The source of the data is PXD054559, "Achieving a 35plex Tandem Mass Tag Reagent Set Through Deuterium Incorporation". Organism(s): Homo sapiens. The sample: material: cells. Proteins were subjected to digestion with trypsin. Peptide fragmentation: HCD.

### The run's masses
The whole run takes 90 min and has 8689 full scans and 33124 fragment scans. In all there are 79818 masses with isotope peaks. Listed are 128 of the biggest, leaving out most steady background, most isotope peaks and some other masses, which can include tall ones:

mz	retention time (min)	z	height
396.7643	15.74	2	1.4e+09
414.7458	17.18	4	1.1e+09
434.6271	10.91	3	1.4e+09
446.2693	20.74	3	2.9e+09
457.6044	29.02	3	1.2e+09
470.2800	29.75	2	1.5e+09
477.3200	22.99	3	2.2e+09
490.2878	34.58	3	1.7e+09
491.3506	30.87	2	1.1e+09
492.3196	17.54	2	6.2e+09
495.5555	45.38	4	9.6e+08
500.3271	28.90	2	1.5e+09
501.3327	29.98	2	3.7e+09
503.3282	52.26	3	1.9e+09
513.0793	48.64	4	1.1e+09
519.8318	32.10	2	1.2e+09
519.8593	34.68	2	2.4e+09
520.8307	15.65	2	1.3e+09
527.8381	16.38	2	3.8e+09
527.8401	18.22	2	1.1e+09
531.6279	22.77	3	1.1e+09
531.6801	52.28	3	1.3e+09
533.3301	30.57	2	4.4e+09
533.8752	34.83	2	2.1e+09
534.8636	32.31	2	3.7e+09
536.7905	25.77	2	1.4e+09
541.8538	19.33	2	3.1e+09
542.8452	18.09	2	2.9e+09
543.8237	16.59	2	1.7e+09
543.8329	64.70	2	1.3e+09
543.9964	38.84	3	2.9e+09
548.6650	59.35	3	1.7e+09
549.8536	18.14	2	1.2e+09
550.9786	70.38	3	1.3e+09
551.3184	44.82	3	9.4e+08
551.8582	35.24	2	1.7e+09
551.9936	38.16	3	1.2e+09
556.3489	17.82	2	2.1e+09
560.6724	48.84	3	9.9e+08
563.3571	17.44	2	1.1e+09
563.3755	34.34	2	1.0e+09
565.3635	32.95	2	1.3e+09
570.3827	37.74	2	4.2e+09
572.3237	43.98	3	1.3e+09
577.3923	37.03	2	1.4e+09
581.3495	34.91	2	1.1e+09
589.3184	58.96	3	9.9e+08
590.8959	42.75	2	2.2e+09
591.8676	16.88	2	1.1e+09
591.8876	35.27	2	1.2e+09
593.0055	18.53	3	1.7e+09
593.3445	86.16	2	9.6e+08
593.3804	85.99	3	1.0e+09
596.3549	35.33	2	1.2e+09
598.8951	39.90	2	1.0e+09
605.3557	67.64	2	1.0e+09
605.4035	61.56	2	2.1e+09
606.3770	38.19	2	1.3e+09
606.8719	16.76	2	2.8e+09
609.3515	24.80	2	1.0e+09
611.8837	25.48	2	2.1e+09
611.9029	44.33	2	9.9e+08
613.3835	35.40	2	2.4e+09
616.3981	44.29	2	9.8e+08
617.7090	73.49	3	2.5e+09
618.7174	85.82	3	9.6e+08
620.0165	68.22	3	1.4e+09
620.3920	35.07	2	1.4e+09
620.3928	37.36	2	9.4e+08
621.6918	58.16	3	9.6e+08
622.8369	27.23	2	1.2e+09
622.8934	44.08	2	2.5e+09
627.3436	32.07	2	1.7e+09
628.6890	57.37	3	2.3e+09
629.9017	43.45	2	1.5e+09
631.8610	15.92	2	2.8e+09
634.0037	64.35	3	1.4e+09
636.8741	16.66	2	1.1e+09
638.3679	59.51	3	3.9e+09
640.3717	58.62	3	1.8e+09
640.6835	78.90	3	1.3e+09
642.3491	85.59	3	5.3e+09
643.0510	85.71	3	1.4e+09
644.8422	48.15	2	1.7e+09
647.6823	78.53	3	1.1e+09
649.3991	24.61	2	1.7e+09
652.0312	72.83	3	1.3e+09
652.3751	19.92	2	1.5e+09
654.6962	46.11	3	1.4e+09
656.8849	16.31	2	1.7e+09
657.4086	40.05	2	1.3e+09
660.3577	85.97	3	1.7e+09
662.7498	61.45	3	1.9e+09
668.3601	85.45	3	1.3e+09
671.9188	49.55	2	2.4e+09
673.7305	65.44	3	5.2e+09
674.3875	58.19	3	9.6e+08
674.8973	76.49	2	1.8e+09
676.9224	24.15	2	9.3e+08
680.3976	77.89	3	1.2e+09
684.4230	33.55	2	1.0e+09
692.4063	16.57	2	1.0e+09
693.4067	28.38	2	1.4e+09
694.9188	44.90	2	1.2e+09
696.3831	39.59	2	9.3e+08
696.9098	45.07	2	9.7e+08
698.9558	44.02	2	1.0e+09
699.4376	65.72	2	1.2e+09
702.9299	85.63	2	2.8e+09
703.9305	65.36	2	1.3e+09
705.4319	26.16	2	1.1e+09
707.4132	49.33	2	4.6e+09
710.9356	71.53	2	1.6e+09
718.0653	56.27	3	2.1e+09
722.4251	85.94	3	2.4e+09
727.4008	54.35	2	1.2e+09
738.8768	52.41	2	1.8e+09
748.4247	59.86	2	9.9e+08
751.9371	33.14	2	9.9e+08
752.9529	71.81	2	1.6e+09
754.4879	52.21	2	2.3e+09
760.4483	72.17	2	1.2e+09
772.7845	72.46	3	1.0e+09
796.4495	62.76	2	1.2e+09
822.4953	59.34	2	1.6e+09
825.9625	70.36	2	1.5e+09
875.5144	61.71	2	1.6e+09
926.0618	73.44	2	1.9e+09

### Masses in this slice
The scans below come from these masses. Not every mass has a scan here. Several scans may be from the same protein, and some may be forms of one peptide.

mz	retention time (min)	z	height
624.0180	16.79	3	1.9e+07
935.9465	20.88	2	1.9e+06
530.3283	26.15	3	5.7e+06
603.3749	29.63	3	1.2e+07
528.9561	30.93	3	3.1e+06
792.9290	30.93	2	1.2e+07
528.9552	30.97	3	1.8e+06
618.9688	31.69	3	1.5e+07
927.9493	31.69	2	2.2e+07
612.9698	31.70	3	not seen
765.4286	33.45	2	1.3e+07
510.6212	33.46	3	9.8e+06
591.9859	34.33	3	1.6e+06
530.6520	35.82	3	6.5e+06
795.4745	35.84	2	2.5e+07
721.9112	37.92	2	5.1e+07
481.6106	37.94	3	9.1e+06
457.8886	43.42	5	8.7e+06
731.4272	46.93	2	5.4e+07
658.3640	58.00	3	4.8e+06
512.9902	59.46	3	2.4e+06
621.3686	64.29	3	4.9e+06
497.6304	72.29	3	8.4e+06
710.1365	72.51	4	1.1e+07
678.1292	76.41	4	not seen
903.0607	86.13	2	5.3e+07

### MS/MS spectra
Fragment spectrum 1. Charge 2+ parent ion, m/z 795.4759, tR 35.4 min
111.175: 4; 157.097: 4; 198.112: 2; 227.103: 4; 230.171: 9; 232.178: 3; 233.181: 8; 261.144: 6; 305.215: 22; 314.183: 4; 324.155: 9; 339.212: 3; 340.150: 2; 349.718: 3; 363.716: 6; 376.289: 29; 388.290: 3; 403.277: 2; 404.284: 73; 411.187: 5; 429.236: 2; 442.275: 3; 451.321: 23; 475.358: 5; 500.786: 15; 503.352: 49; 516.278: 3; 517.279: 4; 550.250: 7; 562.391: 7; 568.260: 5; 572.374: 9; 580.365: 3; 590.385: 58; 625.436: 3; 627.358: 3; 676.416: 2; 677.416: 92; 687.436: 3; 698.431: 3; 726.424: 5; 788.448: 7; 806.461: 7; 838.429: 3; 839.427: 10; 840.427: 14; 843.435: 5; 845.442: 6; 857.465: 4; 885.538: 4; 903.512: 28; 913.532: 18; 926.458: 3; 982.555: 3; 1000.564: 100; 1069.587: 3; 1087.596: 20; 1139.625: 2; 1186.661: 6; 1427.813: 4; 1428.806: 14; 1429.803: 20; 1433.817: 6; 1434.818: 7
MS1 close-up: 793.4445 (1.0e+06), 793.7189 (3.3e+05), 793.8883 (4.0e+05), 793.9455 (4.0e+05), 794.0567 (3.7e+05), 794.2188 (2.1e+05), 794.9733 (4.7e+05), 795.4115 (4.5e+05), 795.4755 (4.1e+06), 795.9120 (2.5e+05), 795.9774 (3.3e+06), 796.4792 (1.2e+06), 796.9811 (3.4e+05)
Annotation:
mz,ion
1000.564,y6
677.416,y3
404.284,b1
590.385,b3
503.352,b2
376.289,a1
903.512,y5
451.321,y1
305.215,whole tag
1087.596,y7
913.532,b6
500.786,y6^2
324.155,internal PPE
572.374,b3-H2O
562.391,a3
788.448,y4-H2O
806.461,y4
550.250,internal PPEPE
1186.661,y8
475.358,a2
411.187,internal SPPE
227.103,internal PE
885.538,a6
580.365,y2
687.436,b4
1069.587,y7-H2O
982.555,y6-H2O
1139.625,b8
What it could be:
- (+304.21)-VVSPPEPEK(+304.21) (confidence 99%)
Protein: Cell cycle and apoptosis regulator protein 2 (CCAR2, Q8N163)

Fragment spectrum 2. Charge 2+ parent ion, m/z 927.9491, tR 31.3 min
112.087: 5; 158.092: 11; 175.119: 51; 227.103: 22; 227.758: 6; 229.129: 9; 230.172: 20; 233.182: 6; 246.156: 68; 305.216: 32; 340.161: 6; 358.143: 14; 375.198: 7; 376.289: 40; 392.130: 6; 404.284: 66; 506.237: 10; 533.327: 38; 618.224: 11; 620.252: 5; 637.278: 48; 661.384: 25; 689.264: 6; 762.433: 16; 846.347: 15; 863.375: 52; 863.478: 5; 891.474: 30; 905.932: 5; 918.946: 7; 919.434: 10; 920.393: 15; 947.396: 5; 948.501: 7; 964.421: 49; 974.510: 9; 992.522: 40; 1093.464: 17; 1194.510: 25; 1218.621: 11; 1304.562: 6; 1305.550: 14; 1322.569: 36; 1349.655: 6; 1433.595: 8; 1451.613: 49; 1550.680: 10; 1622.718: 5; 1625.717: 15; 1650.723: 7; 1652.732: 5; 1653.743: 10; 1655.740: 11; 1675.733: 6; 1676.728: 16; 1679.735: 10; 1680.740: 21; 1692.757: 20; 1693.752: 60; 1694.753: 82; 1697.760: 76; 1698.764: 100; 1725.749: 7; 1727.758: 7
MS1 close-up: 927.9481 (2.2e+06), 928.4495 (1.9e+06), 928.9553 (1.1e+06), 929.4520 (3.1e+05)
Annotation:
mz,ion
246.156,y2
404.284,b1
863.375,y7
175.119,y1
1451.613,y12
964.421,y8
637.278,y5
992.522,b6
376.289,a1
533.327,b2
1322.569,y11
305.216,whole tag
891.474,b5
661.384,b3
1194.510,y10
227.103,internal PE
1093.464,y9
762.433,b4
846.347,y7-NH3
1305.550,y11-NH3
358.143,internal PEM
618.224,internal PEMME
158.092,y1-NH3
1218.621,b8
506.237,y4
919.434,prec-NH3^2
229.129,y2-NH3
974.510,b6-H2O
1433.595,y12-H2O
918.946,prec-H2O^2
375.198,y3
1349.655,b9
1304.562,y11-H2O
392.130,internal EMM
689.264,internal PEMMEA
620.252,y5-NH3
947.396,y8-NH3
112.087,imm R-NH3
863.478,a5
What it could be:
- (+304.21)-VEQTETPEMMEAR (confidence 99%)
Protein: DNA mismatch repair protein Msh6 (MSH6, P52701)

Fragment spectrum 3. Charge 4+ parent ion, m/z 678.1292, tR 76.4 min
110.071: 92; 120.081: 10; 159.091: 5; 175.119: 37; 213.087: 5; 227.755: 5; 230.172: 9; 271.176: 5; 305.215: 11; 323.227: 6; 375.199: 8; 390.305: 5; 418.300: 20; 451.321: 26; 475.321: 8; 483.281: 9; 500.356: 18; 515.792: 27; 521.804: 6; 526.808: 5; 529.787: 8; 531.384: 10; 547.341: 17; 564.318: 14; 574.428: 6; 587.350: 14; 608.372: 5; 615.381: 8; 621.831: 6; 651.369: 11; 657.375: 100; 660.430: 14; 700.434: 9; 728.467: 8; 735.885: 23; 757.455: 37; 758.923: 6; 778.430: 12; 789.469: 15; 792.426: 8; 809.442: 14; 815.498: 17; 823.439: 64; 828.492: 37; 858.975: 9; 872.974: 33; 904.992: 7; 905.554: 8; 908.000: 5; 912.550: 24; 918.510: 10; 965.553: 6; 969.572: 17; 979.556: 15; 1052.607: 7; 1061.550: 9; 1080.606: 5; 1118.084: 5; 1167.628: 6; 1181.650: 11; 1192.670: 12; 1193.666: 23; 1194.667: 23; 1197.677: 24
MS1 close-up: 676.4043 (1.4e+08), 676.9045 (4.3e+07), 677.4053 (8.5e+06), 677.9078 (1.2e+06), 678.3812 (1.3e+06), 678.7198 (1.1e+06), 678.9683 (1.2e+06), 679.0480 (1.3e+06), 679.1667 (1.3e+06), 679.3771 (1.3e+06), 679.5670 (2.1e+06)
Annotation:
mz,ion
110.071,imm H
823.439,b12^2
175.119,y1
757.455,y7
828.492,y8
872.974,b13^2
1194.667,y11 M+1
1193.666,y11
587.350,y5
305.215,whole tag
483.281,y9^2
700.434,y6
1061.550,y19^2
475.321,b2
728.467,b5-H2O
1167.628,y21^2
758.923,b11^2
965.553,y9
271.176,y2-NH3
1118.084,y20^2
What it could be:
- (+304.21)-AVLSAEQLRDEEVHAGLGELLR (confidence 99%)
Protein: Serpin H1 (SERPINH1, P50454)

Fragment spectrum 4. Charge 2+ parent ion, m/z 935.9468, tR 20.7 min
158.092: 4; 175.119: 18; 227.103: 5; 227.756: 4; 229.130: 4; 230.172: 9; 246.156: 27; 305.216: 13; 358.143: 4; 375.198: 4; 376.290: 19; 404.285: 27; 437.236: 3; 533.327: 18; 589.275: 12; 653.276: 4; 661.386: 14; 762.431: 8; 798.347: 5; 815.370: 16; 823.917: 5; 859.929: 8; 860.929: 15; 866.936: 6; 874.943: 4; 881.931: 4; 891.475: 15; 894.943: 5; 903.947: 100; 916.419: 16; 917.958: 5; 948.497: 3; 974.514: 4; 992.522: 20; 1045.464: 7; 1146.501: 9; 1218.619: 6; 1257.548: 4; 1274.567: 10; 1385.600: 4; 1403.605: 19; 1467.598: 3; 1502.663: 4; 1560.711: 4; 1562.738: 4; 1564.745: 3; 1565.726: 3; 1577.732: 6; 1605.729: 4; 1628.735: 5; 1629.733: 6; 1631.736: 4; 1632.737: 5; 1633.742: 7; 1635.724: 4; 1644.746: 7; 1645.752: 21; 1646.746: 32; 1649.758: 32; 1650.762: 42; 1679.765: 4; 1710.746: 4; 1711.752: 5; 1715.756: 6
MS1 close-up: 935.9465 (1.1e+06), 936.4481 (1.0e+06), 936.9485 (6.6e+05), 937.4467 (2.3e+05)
Against scan 2, the neutral mass is about 16.00 Da heavier. Recurring here: that scan's b3, b4, b5, b6, b8, y1, y2 and y3. Shifted by that mass: that scan's y5 to 653.276, y12 to 1467.598.
Annotation:
mz,ion
903.947,prec-CH4SO^2
404.285,b1
246.156,y2
992.522,b6
1403.605,y12-CH4SO
376.290,a1
175.119,y1
533.327,b2
815.370,y7-CH4SO
916.419,y8-CH4SO
891.475,b5
661.386,b3
305.216,whole tag
589.275,y5-CH4SO
1274.567,y11-CH4SO
762.431,b4
1045.464,y9-CH4SO
1218.619,b8
375.198,y3
974.514,b6-H2O
158.092,y1-NH3
653.276,y5
229.130,y2-NH3
1467.598,y12
What it could be:
- (+304.21)-VEQTETPEM(+15.99)MEAR (confidence 60%)
- (+304.21)-VEQTETPEMM(+15.99)EAR (confidence 40%)
The site of the modification is ambiguous.
Protein: DNA mismatch repair protein Msh6 (MSH6, P52701)

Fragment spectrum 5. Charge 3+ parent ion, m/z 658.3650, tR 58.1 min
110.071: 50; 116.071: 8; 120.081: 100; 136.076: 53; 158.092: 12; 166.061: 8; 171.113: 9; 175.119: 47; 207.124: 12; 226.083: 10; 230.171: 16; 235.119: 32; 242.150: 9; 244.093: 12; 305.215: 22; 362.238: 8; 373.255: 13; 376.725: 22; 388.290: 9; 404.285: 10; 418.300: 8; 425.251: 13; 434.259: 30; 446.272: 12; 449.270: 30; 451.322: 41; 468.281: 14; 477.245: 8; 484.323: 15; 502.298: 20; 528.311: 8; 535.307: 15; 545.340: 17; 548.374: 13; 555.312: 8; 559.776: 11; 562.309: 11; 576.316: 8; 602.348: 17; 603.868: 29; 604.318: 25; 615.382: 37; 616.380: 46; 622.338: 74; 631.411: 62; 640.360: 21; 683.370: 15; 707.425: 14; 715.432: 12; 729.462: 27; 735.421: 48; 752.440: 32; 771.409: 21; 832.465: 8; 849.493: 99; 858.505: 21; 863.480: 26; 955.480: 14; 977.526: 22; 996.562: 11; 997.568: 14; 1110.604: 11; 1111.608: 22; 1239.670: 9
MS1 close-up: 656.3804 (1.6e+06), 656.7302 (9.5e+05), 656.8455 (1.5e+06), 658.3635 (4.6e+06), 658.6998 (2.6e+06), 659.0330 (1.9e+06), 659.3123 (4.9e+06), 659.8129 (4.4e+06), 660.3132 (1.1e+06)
Annotation:
mz,ion
120.081,imm F
849.493,y7
622.338,b3
110.071,imm H
735.421,b4
175.119,y1
615.382,y5
235.119,internal PH
752.440,y6
434.259,b1
863.480,b5
305.215,whole tag
977.526,b6
376.725,y6^2
502.298,y4
535.307,b2
997.568,y8 M+1
707.425,a4
425.251,y7^2
373.255,y3
158.092,y1-NH3
207.124,internal PH-CO
996.562,y8
1110.604,y9
242.150,internal LQ
576.316,internal PHIEV
477.245,internal PHIE
832.465,y7-NH3
What it could be:
- (+304.21)-ETSLQNFPHIEVVR (confidence 99%)
Protein: DNA endonuclease RBBP8 (RBBP8, Q99708)

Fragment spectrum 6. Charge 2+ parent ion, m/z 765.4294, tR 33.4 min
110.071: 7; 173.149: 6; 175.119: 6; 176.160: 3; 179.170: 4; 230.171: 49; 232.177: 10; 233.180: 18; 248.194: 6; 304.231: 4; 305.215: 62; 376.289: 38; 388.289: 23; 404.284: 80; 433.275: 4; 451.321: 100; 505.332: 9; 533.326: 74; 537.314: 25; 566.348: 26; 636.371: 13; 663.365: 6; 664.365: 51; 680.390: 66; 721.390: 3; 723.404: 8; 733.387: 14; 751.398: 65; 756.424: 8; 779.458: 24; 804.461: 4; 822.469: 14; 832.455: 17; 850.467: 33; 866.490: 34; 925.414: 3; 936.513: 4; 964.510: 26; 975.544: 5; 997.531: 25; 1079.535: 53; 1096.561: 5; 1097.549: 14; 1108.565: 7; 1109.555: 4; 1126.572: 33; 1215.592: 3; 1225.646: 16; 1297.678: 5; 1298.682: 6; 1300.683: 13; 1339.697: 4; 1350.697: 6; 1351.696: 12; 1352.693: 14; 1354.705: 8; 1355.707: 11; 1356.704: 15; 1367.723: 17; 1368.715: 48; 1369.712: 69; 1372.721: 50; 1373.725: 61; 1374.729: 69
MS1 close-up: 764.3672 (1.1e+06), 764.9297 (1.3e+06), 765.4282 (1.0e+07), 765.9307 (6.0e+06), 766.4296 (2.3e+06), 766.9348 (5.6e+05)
Annotation:
mz,ion
451.321,y1
404.284,b1
533.326,b2
680.390,y3
751.398,b4
305.215,whole tag
1079.535,b7
664.365,b3
376.289,a1
866.490,y5
1126.572,y7
850.467,b5
566.348,y2
964.510,b6
997.531,y6
779.458,y4
832.455,b5-H2O
733.387,b4-H2O
822.469,a5
636.371,a3
505.332,a2
723.404,a4
756.424,prec-H2O^2
1108.565,y7-H2O
663.365,y3-NH3
936.513,a6
1109.555,y7-NH3
What it could be:
- (+304.21)-VEMSVNDK(+304.21) (confidence 99%)
Protein: tRNA (guanine(27)-N(2))-dimethyltransferase (TRMT1L, Q7Z2T5)

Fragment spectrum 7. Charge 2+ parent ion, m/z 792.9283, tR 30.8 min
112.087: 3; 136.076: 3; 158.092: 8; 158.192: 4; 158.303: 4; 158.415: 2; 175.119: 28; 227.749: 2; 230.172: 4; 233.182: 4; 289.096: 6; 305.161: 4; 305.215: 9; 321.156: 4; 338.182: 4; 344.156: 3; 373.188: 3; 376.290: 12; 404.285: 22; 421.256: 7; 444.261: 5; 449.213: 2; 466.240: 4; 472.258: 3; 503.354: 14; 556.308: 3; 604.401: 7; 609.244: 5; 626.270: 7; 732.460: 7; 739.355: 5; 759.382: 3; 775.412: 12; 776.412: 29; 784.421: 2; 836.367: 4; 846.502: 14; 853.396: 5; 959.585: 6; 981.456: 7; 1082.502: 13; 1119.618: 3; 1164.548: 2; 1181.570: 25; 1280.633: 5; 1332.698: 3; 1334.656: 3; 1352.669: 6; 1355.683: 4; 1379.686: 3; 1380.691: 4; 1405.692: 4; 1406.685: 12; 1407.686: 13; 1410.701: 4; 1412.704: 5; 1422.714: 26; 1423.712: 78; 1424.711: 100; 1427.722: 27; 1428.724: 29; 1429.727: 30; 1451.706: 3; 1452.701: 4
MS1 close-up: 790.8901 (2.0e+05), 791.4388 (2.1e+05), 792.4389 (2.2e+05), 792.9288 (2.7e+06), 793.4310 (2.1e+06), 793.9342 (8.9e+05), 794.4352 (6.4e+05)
Annotation:
mz,ion
175.119,y1
1181.570,y9
404.285,b1
503.354,b2
846.502,b5
1082.502,y8
376.290,a1
305.215,whole tag
158.092,y1-NH3
981.456,y7
626.270,y4
604.401,b3
732.460,b4
959.585,b6
609.244,y4-NH3
739.355,y5
853.396,y6
836.367,y6-NH3
321.156,y2-NH3
338.182,y2
466.240,y3
112.087,imm R-NH3
1119.618,b7
344.156,internal TQN
136.076,imm Y
784.421,prec-NH3^2
1164.548,y9-NH3
449.213,y3-NH3
What it could be:
- (+304.21)-VVTQNIC(+57.02)QYR (confidence 99%)
Protein: Cell cycle and apoptosis regulator protein 2 (CCAR2, Q8N163)

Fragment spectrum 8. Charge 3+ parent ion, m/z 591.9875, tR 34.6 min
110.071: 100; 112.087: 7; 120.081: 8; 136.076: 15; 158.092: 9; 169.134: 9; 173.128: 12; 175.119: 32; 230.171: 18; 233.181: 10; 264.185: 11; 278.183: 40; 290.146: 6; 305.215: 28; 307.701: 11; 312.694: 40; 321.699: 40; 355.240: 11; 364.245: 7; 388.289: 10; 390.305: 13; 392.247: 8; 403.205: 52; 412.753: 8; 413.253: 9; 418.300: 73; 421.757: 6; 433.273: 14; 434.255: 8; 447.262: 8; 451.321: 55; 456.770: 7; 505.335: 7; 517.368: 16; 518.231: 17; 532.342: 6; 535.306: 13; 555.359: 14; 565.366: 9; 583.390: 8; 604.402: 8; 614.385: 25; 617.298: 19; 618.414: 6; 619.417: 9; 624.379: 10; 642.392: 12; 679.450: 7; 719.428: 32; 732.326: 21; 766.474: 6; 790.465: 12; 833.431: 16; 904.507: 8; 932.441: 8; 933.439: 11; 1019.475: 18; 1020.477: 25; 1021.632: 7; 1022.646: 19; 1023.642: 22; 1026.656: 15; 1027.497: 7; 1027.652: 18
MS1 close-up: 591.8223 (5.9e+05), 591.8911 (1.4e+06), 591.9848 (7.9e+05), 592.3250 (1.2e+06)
Annotation:
mz,ion
110.071,imm H
418.300,b1
403.205,y4
312.694,b3-H2O^2
321.699,b3^2
278.183,b2^2
175.119,y1
305.215,whole tag
732.326,y7
617.298,y6
1019.475,y10
518.231,y5
555.359,b2
390.305,a1
642.392,b3
624.379,b3-H2O
158.092,y1-NH3
932.441,y9
412.753,b5-H2O^2
112.087,imm R-NH3
421.757,b5^2
What it could be:
- (+304.21)-LHSISSIDVN(+0.98)GGNR (confidence 98%)
Protein: Low-density lipoprotein receptor (LDLR, P01130)

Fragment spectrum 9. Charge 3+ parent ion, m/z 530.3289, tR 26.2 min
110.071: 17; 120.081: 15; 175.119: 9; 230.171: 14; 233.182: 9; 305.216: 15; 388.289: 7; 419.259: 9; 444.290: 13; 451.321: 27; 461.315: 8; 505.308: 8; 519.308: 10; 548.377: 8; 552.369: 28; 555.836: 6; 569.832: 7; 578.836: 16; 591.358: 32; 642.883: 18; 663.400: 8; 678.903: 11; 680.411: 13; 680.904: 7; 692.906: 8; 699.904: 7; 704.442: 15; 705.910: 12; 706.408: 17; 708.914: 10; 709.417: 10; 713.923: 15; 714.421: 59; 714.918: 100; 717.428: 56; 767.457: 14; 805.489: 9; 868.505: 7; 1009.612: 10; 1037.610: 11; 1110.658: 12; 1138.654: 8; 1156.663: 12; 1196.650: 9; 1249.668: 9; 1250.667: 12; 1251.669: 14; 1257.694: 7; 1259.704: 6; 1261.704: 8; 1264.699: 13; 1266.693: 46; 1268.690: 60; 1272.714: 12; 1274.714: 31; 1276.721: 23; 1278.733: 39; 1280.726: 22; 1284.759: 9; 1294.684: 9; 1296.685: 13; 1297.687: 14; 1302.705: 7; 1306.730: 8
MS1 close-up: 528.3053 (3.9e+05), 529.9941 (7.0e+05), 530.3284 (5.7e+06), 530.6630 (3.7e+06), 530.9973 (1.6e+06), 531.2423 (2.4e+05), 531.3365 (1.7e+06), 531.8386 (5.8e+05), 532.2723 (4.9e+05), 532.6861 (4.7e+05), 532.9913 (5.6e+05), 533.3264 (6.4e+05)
Annotation:
mz,ion
591.358,b2-NH3
552.369,y2
451.321,y1
120.081,imm F
704.442,b3-NH3
305.216,whole tag
767.457,y4
1110.658,y7-H2O
1037.610,b6
519.308,b6^2
1009.612,a6
805.489,b4-NH3
1138.654,b7
461.315,b1
663.400,y3-NH3
569.832,b7^2
868.505,y5
What it could be:
- (+304.21)-RFLTSQTK(+304.21) (confidence 99%)
Protein: Leucine-rich repeat-containing protein 47 (LRRC47, Q8N1G4)

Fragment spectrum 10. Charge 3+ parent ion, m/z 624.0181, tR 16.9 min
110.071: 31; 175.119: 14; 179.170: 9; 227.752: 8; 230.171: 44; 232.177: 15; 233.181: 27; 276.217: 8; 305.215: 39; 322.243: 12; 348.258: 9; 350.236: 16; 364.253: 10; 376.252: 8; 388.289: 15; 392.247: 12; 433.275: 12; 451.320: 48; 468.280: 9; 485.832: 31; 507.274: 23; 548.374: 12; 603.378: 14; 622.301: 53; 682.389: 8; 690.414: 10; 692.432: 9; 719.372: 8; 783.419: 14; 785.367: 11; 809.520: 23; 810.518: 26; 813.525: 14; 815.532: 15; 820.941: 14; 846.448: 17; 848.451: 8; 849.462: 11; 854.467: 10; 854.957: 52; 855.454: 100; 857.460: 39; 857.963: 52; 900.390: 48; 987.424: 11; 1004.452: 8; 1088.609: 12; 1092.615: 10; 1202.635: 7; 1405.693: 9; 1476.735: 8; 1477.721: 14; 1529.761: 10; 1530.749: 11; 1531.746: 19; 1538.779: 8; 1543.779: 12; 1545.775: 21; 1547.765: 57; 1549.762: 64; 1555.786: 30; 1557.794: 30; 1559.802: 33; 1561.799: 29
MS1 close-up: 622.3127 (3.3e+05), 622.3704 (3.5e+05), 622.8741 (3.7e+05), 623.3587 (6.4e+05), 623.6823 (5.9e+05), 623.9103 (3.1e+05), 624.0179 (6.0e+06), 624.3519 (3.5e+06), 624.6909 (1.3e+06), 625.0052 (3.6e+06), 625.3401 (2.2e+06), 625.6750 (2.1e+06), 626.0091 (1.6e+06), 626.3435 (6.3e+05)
Annotation:
mz,ion
622.301,b3
900.390,b5
451.320,y1
305.215,whole tag
485.832,y3^2
507.274,b2
392.247,b1
987.424,b6
785.367,b4
364.253,a1
682.389,y6^2
What it could be:
- (+304.21)-SDDYDSK(+304.21)K(+304.21) (confidence 99%)
Protein: Cell cycle and apoptosis regulator protein 2 (CCAR2, Q8N163)

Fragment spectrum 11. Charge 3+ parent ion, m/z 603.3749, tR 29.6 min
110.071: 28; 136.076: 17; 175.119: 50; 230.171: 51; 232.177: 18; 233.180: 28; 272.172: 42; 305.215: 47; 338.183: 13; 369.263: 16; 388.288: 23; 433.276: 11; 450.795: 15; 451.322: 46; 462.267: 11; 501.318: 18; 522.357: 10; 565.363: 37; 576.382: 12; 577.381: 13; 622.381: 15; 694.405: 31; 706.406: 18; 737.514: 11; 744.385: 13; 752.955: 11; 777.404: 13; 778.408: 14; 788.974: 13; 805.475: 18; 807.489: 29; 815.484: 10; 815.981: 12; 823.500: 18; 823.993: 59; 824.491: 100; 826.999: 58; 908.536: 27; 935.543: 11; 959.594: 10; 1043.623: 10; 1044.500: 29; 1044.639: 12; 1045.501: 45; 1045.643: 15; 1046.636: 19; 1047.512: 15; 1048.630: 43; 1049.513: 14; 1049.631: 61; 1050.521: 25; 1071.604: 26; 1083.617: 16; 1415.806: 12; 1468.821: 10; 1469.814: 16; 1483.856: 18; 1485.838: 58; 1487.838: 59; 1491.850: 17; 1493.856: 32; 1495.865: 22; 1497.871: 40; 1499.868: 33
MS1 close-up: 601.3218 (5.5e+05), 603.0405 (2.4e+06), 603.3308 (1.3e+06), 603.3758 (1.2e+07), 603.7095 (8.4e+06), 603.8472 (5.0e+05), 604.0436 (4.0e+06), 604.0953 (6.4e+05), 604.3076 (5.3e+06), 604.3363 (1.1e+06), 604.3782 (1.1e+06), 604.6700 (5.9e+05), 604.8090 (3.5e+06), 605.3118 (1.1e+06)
Annotation:
mz,ion
305.215,whole tag
451.322,y1
565.363,y2
694.405,y3
807.489,y4
908.536,y5
1071.604,y6
501.318,b3^2
136.076,imm Y
369.263,b1^2
622.381,b5^2
450.795,b2^2
737.514,b1
What it could be:
- (+304.21)-K(+304.21)YTLENK(+304.21) (confidence 99%)
Protein: Leucine-rich repeat-containing protein 47 (LRRC47, Q8N1G4)

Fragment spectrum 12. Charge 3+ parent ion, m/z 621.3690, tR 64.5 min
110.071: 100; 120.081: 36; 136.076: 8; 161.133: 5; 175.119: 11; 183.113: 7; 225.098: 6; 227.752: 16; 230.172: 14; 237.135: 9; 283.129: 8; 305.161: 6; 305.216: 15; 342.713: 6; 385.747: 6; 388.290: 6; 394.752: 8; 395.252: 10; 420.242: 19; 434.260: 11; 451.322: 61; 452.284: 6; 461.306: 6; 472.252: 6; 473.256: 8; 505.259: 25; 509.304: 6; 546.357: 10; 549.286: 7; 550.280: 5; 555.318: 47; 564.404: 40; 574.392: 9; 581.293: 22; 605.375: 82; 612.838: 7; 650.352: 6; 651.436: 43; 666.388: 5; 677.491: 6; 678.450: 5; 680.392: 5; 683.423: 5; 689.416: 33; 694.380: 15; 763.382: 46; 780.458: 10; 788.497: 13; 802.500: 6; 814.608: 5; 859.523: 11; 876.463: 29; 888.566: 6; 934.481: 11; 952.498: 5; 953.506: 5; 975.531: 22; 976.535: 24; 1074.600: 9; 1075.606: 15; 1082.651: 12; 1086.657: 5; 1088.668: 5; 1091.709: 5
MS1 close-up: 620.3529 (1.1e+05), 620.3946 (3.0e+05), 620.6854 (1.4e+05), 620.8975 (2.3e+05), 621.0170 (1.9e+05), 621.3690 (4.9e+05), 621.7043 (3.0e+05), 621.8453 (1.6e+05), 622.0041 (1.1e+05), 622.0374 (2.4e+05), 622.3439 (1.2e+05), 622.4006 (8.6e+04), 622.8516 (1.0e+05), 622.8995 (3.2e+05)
Annotation:
mz,ion
110.071,imm H
451.322,y1
763.382,b4
651.436,y3
564.404,y2
876.463,b5
976.535,b6 M+1
975.531,b6
420.242,b1
305.216,whole tag
788.497,y4
1074.600,b7
394.752,y4^2
549.286,b2
385.747,y4-H2O^2
What it could be:
- (+304.21)-N(+0.98)EVDLVVHSLK(+304.21) (confidence 99%)
Protein: Porphobilinogen deaminase (HMBS, P08397)

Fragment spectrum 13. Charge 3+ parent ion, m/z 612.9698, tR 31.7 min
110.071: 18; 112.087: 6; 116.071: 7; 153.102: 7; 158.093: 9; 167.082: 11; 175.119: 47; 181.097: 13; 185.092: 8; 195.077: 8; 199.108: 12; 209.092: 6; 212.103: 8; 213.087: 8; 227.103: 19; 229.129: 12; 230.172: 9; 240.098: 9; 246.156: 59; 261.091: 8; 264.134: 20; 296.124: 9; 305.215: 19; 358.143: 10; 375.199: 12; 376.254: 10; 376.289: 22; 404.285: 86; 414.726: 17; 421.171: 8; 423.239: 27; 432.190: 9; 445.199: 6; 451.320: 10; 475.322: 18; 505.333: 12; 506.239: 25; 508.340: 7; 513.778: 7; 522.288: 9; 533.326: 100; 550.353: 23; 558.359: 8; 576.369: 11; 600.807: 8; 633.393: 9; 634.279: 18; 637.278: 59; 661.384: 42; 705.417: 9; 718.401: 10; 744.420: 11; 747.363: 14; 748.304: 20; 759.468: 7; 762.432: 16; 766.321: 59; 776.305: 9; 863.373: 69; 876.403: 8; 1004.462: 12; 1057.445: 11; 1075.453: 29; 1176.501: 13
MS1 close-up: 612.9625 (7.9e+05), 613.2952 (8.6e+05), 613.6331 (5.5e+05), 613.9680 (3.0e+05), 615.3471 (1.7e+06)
Compared with scan 2, this peptide measures about 18.00 Da lighter. The peaks in common include that scan's b3, b4, y1, y2, y3, y4, y5 and y7. Shifted by that mass: scan 2's y9 to 1075.453, y10 to 1176.501.
Annotation:
mz,ion
533.326,b2
404.285,b1
863.373,y7
637.278,y5
766.321,y6
246.156,y2
175.119,y1
661.384,b3
1075.453,y9
506.239,y4
376.289,a1
748.304,y6-H2O
227.103,internal PE
305.215,whole tag
762.432,b4
1176.501,y10
181.097,internal T(-18.01)P
199.108,internal PE-CO
375.199,y3
505.333,a2
229.129,y2-NH3
1057.445,y9-H2O
744.420,b4-H2O
358.143,internal PEM
158.093,y1-NH3
432.190,y7^2
633.393,a3
185.092,internal ET(-18.01)-CO
195.077,internal ET(-18.01)-H2O
213.087,internal ET(-18.01)
261.091,internal EM
153.102,internal T(-18.01)P-CO
112.087,imm R-NH3
209.092,internal PE-H2O
What it could be:
- (+304.21)-VEQTET(-18.01)PEMMEAR (confidence 65%)
- (+304.21)-VEQTE(-18.01)TPEMMEAR (confidence 25%)
The site of the modification is ambiguous.
Protein: DNA mismatch repair protein Msh6 (MSH6, P52701)

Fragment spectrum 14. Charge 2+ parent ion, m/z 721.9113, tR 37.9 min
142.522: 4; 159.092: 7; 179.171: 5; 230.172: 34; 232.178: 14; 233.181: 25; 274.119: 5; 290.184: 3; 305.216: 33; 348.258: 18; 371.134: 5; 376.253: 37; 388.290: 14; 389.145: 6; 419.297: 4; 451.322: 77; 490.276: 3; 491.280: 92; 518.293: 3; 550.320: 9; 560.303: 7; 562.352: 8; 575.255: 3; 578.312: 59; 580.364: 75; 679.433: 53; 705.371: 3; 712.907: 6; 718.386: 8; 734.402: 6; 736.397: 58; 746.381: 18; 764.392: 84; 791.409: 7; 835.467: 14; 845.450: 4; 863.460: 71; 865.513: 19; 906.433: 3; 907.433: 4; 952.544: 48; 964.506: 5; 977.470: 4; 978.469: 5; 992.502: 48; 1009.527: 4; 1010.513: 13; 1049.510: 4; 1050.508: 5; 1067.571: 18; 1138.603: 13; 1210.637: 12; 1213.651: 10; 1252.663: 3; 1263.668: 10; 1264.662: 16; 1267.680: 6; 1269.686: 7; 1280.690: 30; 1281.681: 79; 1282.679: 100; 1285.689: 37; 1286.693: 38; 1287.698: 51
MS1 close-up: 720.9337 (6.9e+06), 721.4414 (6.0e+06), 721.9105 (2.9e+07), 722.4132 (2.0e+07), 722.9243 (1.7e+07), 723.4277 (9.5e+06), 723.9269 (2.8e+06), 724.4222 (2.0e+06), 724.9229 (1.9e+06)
Annotation:
mz,ion
491.280,b2
764.392,b4
451.322,y1
580.364,y2
863.460,b5
578.312,b3
736.397,a4
679.433,y3
992.502,b6
952.544,y5
376.253,b1
305.216,whole tag
865.513,y4
1067.571,y6
348.258,a1
746.381,b4-H2O
835.467,a5
550.320,a3
562.352,y2-H2O
159.092,imm W
560.303,b3-H2O
712.907,prec-H2O^2
389.145,internal DSW
274.119,internal SW
964.506,a6
371.134,internal DSW-H2O
845.450,b5-H2O
What it could be:
- (+304.21)-ADSWVEK(+304.21) (confidence 99%)
Protein: Cell cycle and apoptosis regulator protein 2 (CCAR2, Q8N163)

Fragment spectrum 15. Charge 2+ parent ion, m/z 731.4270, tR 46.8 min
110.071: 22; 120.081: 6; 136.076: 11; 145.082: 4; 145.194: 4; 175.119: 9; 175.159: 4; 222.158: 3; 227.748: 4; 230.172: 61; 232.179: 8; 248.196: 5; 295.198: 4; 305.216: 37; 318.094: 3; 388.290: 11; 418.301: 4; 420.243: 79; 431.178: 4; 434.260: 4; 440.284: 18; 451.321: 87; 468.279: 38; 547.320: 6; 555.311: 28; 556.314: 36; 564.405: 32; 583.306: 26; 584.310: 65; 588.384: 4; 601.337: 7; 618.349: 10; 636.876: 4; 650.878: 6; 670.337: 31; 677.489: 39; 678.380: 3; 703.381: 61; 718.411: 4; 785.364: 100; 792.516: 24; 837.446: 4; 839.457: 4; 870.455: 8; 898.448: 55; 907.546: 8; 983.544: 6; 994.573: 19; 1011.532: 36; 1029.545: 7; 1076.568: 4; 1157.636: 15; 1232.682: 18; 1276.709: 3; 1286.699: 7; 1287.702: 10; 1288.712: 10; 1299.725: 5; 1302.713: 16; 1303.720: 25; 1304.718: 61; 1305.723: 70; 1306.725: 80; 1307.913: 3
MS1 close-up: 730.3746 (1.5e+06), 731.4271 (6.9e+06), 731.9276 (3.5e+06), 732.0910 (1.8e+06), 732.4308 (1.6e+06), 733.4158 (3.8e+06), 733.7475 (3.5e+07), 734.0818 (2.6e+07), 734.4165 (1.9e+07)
Annotation:
mz,ion
785.364,b4
451.321,y1
898.448,b5
677.489,y3
468.279,b1
305.216,whole tag
1011.532,b6
564.405,y2
670.337,b3
555.311,b2
792.516,y4
994.573,y6
440.284,a1
136.076,imm Y
907.546,y5
870.455,a5
983.544,a6
431.178,internal SDDL
318.094,internal SDD
What it could be:
- (+304.21)-YSDDLLK(+304.21) (confidence 99%)
Protein: Queuosine 5'-phosphate N-glycosylase/hydrolase (QNG1, Q5T6V5)

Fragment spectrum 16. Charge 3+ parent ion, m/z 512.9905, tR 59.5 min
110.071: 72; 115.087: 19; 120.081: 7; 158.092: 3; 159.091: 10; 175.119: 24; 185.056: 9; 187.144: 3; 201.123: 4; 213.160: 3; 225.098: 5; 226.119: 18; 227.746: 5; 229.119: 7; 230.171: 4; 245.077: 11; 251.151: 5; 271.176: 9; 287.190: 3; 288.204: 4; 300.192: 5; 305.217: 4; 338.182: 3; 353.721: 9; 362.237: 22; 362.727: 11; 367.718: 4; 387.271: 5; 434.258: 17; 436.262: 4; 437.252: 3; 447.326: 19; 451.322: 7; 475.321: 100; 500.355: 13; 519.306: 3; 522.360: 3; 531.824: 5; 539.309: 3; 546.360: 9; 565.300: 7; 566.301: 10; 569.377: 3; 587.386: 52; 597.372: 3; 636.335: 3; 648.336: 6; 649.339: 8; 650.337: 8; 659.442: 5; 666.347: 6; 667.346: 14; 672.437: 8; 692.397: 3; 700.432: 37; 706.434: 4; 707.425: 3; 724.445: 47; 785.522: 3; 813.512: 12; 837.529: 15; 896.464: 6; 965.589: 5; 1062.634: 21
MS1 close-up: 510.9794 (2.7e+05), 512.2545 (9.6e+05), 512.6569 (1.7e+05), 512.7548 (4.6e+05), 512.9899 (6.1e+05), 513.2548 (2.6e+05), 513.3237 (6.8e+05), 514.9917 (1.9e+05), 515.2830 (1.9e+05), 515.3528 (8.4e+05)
Annotation:
mz,ion
475.321,b2
110.071,imm H
587.386,y5
724.445,y6
700.432,b4
175.119,y1
362.237,b1
1062.634,y9
447.326,a2
226.119,internal PQ
837.529,y7
500.355,y4
813.512,b5
362.727,y6^2
271.176,y2-NH3
353.721,y6-H2O^2
672.437,a4
251.151,internal LH
387.271,y3
965.589,y8
300.192,internal SLV
531.824,y9^2
225.098,internal HS
706.434,y6-H2O
201.123,internal SL
305.217,whole tag
288.204,y2
437.252,internal HSLV
569.377,y5-H2O
158.092,y1-NH3
519.306,b7^2
213.160,internal LV
338.182,internal LHS
785.522,a5
707.425,y6-NH3
What it could be:
- (+304.21)-GLPQLHSLVLR (confidence 99%)
Protein: Leucine-rich repeat-containing protein 47 (LRRC47, Q8N1G4)

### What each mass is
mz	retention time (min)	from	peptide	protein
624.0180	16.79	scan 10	(+304.21)-SDDYDSK(+304.21)K(+304.21)	CCAR2
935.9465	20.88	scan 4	(+304.21)-VEQTETPEM(+15.99)MEAR (site uncertain)	MSH6
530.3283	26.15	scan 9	(+304.21)-RFLTSQTK(+304.21)	LRRC47
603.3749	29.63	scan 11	(+304.21)-K(+304.21)YTLENK(+304.21)	LRRC47
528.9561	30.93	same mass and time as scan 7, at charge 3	(+304.21)-VVTQNIC(+57.02)QYR	CCAR2
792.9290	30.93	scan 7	(+304.21)-VVTQNIC(+57.02)QYR	CCAR2
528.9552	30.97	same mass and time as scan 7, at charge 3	(+304.21)-VVTQNIC(+57.02)QYR	CCAR2
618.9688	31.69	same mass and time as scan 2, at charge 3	(+304.21)-VEQTETPEMMEAR	MSH6
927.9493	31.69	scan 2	(+304.21)-VEQTETPEMMEAR	MSH6
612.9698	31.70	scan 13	(+304.21)-VEQTET(-18.01)PEMMEAR (site uncertain)	MSH6
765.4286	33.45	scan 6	(+304.21)-VEMSVNDK(+304.21)	TRMT1L
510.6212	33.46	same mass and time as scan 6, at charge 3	(+304.21)-VEMSVNDK(+304.21)	TRMT1L
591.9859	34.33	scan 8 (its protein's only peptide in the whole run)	(+304.21)-LHSISSIDVN(+0.98)GGNR	LDLR (rests on one peptide)
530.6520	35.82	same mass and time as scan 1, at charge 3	(+304.21)-VVSPPEPEK(+304.21)	CCAR2
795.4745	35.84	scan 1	(+304.21)-VVSPPEPEK(+304.21)	CCAR2
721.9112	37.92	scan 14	(+304.21)-ADSWVEK(+304.21)	CCAR2
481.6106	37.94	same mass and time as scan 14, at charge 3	(+304.21)-ADSWVEK(+304.21)	CCAR2
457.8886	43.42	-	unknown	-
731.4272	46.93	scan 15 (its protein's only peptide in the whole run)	(+304.21)-YSDDLLK(+304.21)	QNG1 (rests on one peptide)
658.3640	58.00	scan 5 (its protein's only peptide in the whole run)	(+304.21)-ETSLQNFPHIEVVR	RBBP8 (rests on one peptide)
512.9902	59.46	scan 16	(+304.21)-GLPQLHSLVLR	LRRC47
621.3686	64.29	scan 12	(+304.21)-N(+0.98)EVDLVVHSLK(+304.21)	HMBS
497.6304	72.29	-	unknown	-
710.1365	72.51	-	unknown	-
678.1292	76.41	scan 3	(+304.21)-AVLSAEQLRDEEVHAGLGELLR	SERPINH1
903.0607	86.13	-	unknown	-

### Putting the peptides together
- Scans 1, 7, 10 and 14: 4 peptides of Cell cycle and apoptosis regulator protein 2 (CCAR2, Q8N163). These scans cover residues 195-202, 567-575, 748-757 and 910-916 of its 923 residues.
- Scans 9, 11 and 16: 3 peptides of Leucine-rich repeat-containing protein 47 (LRRC47, Q8N1G4). These scans cover residues 73-83, 354-361 and 508-514 of its 583 residues.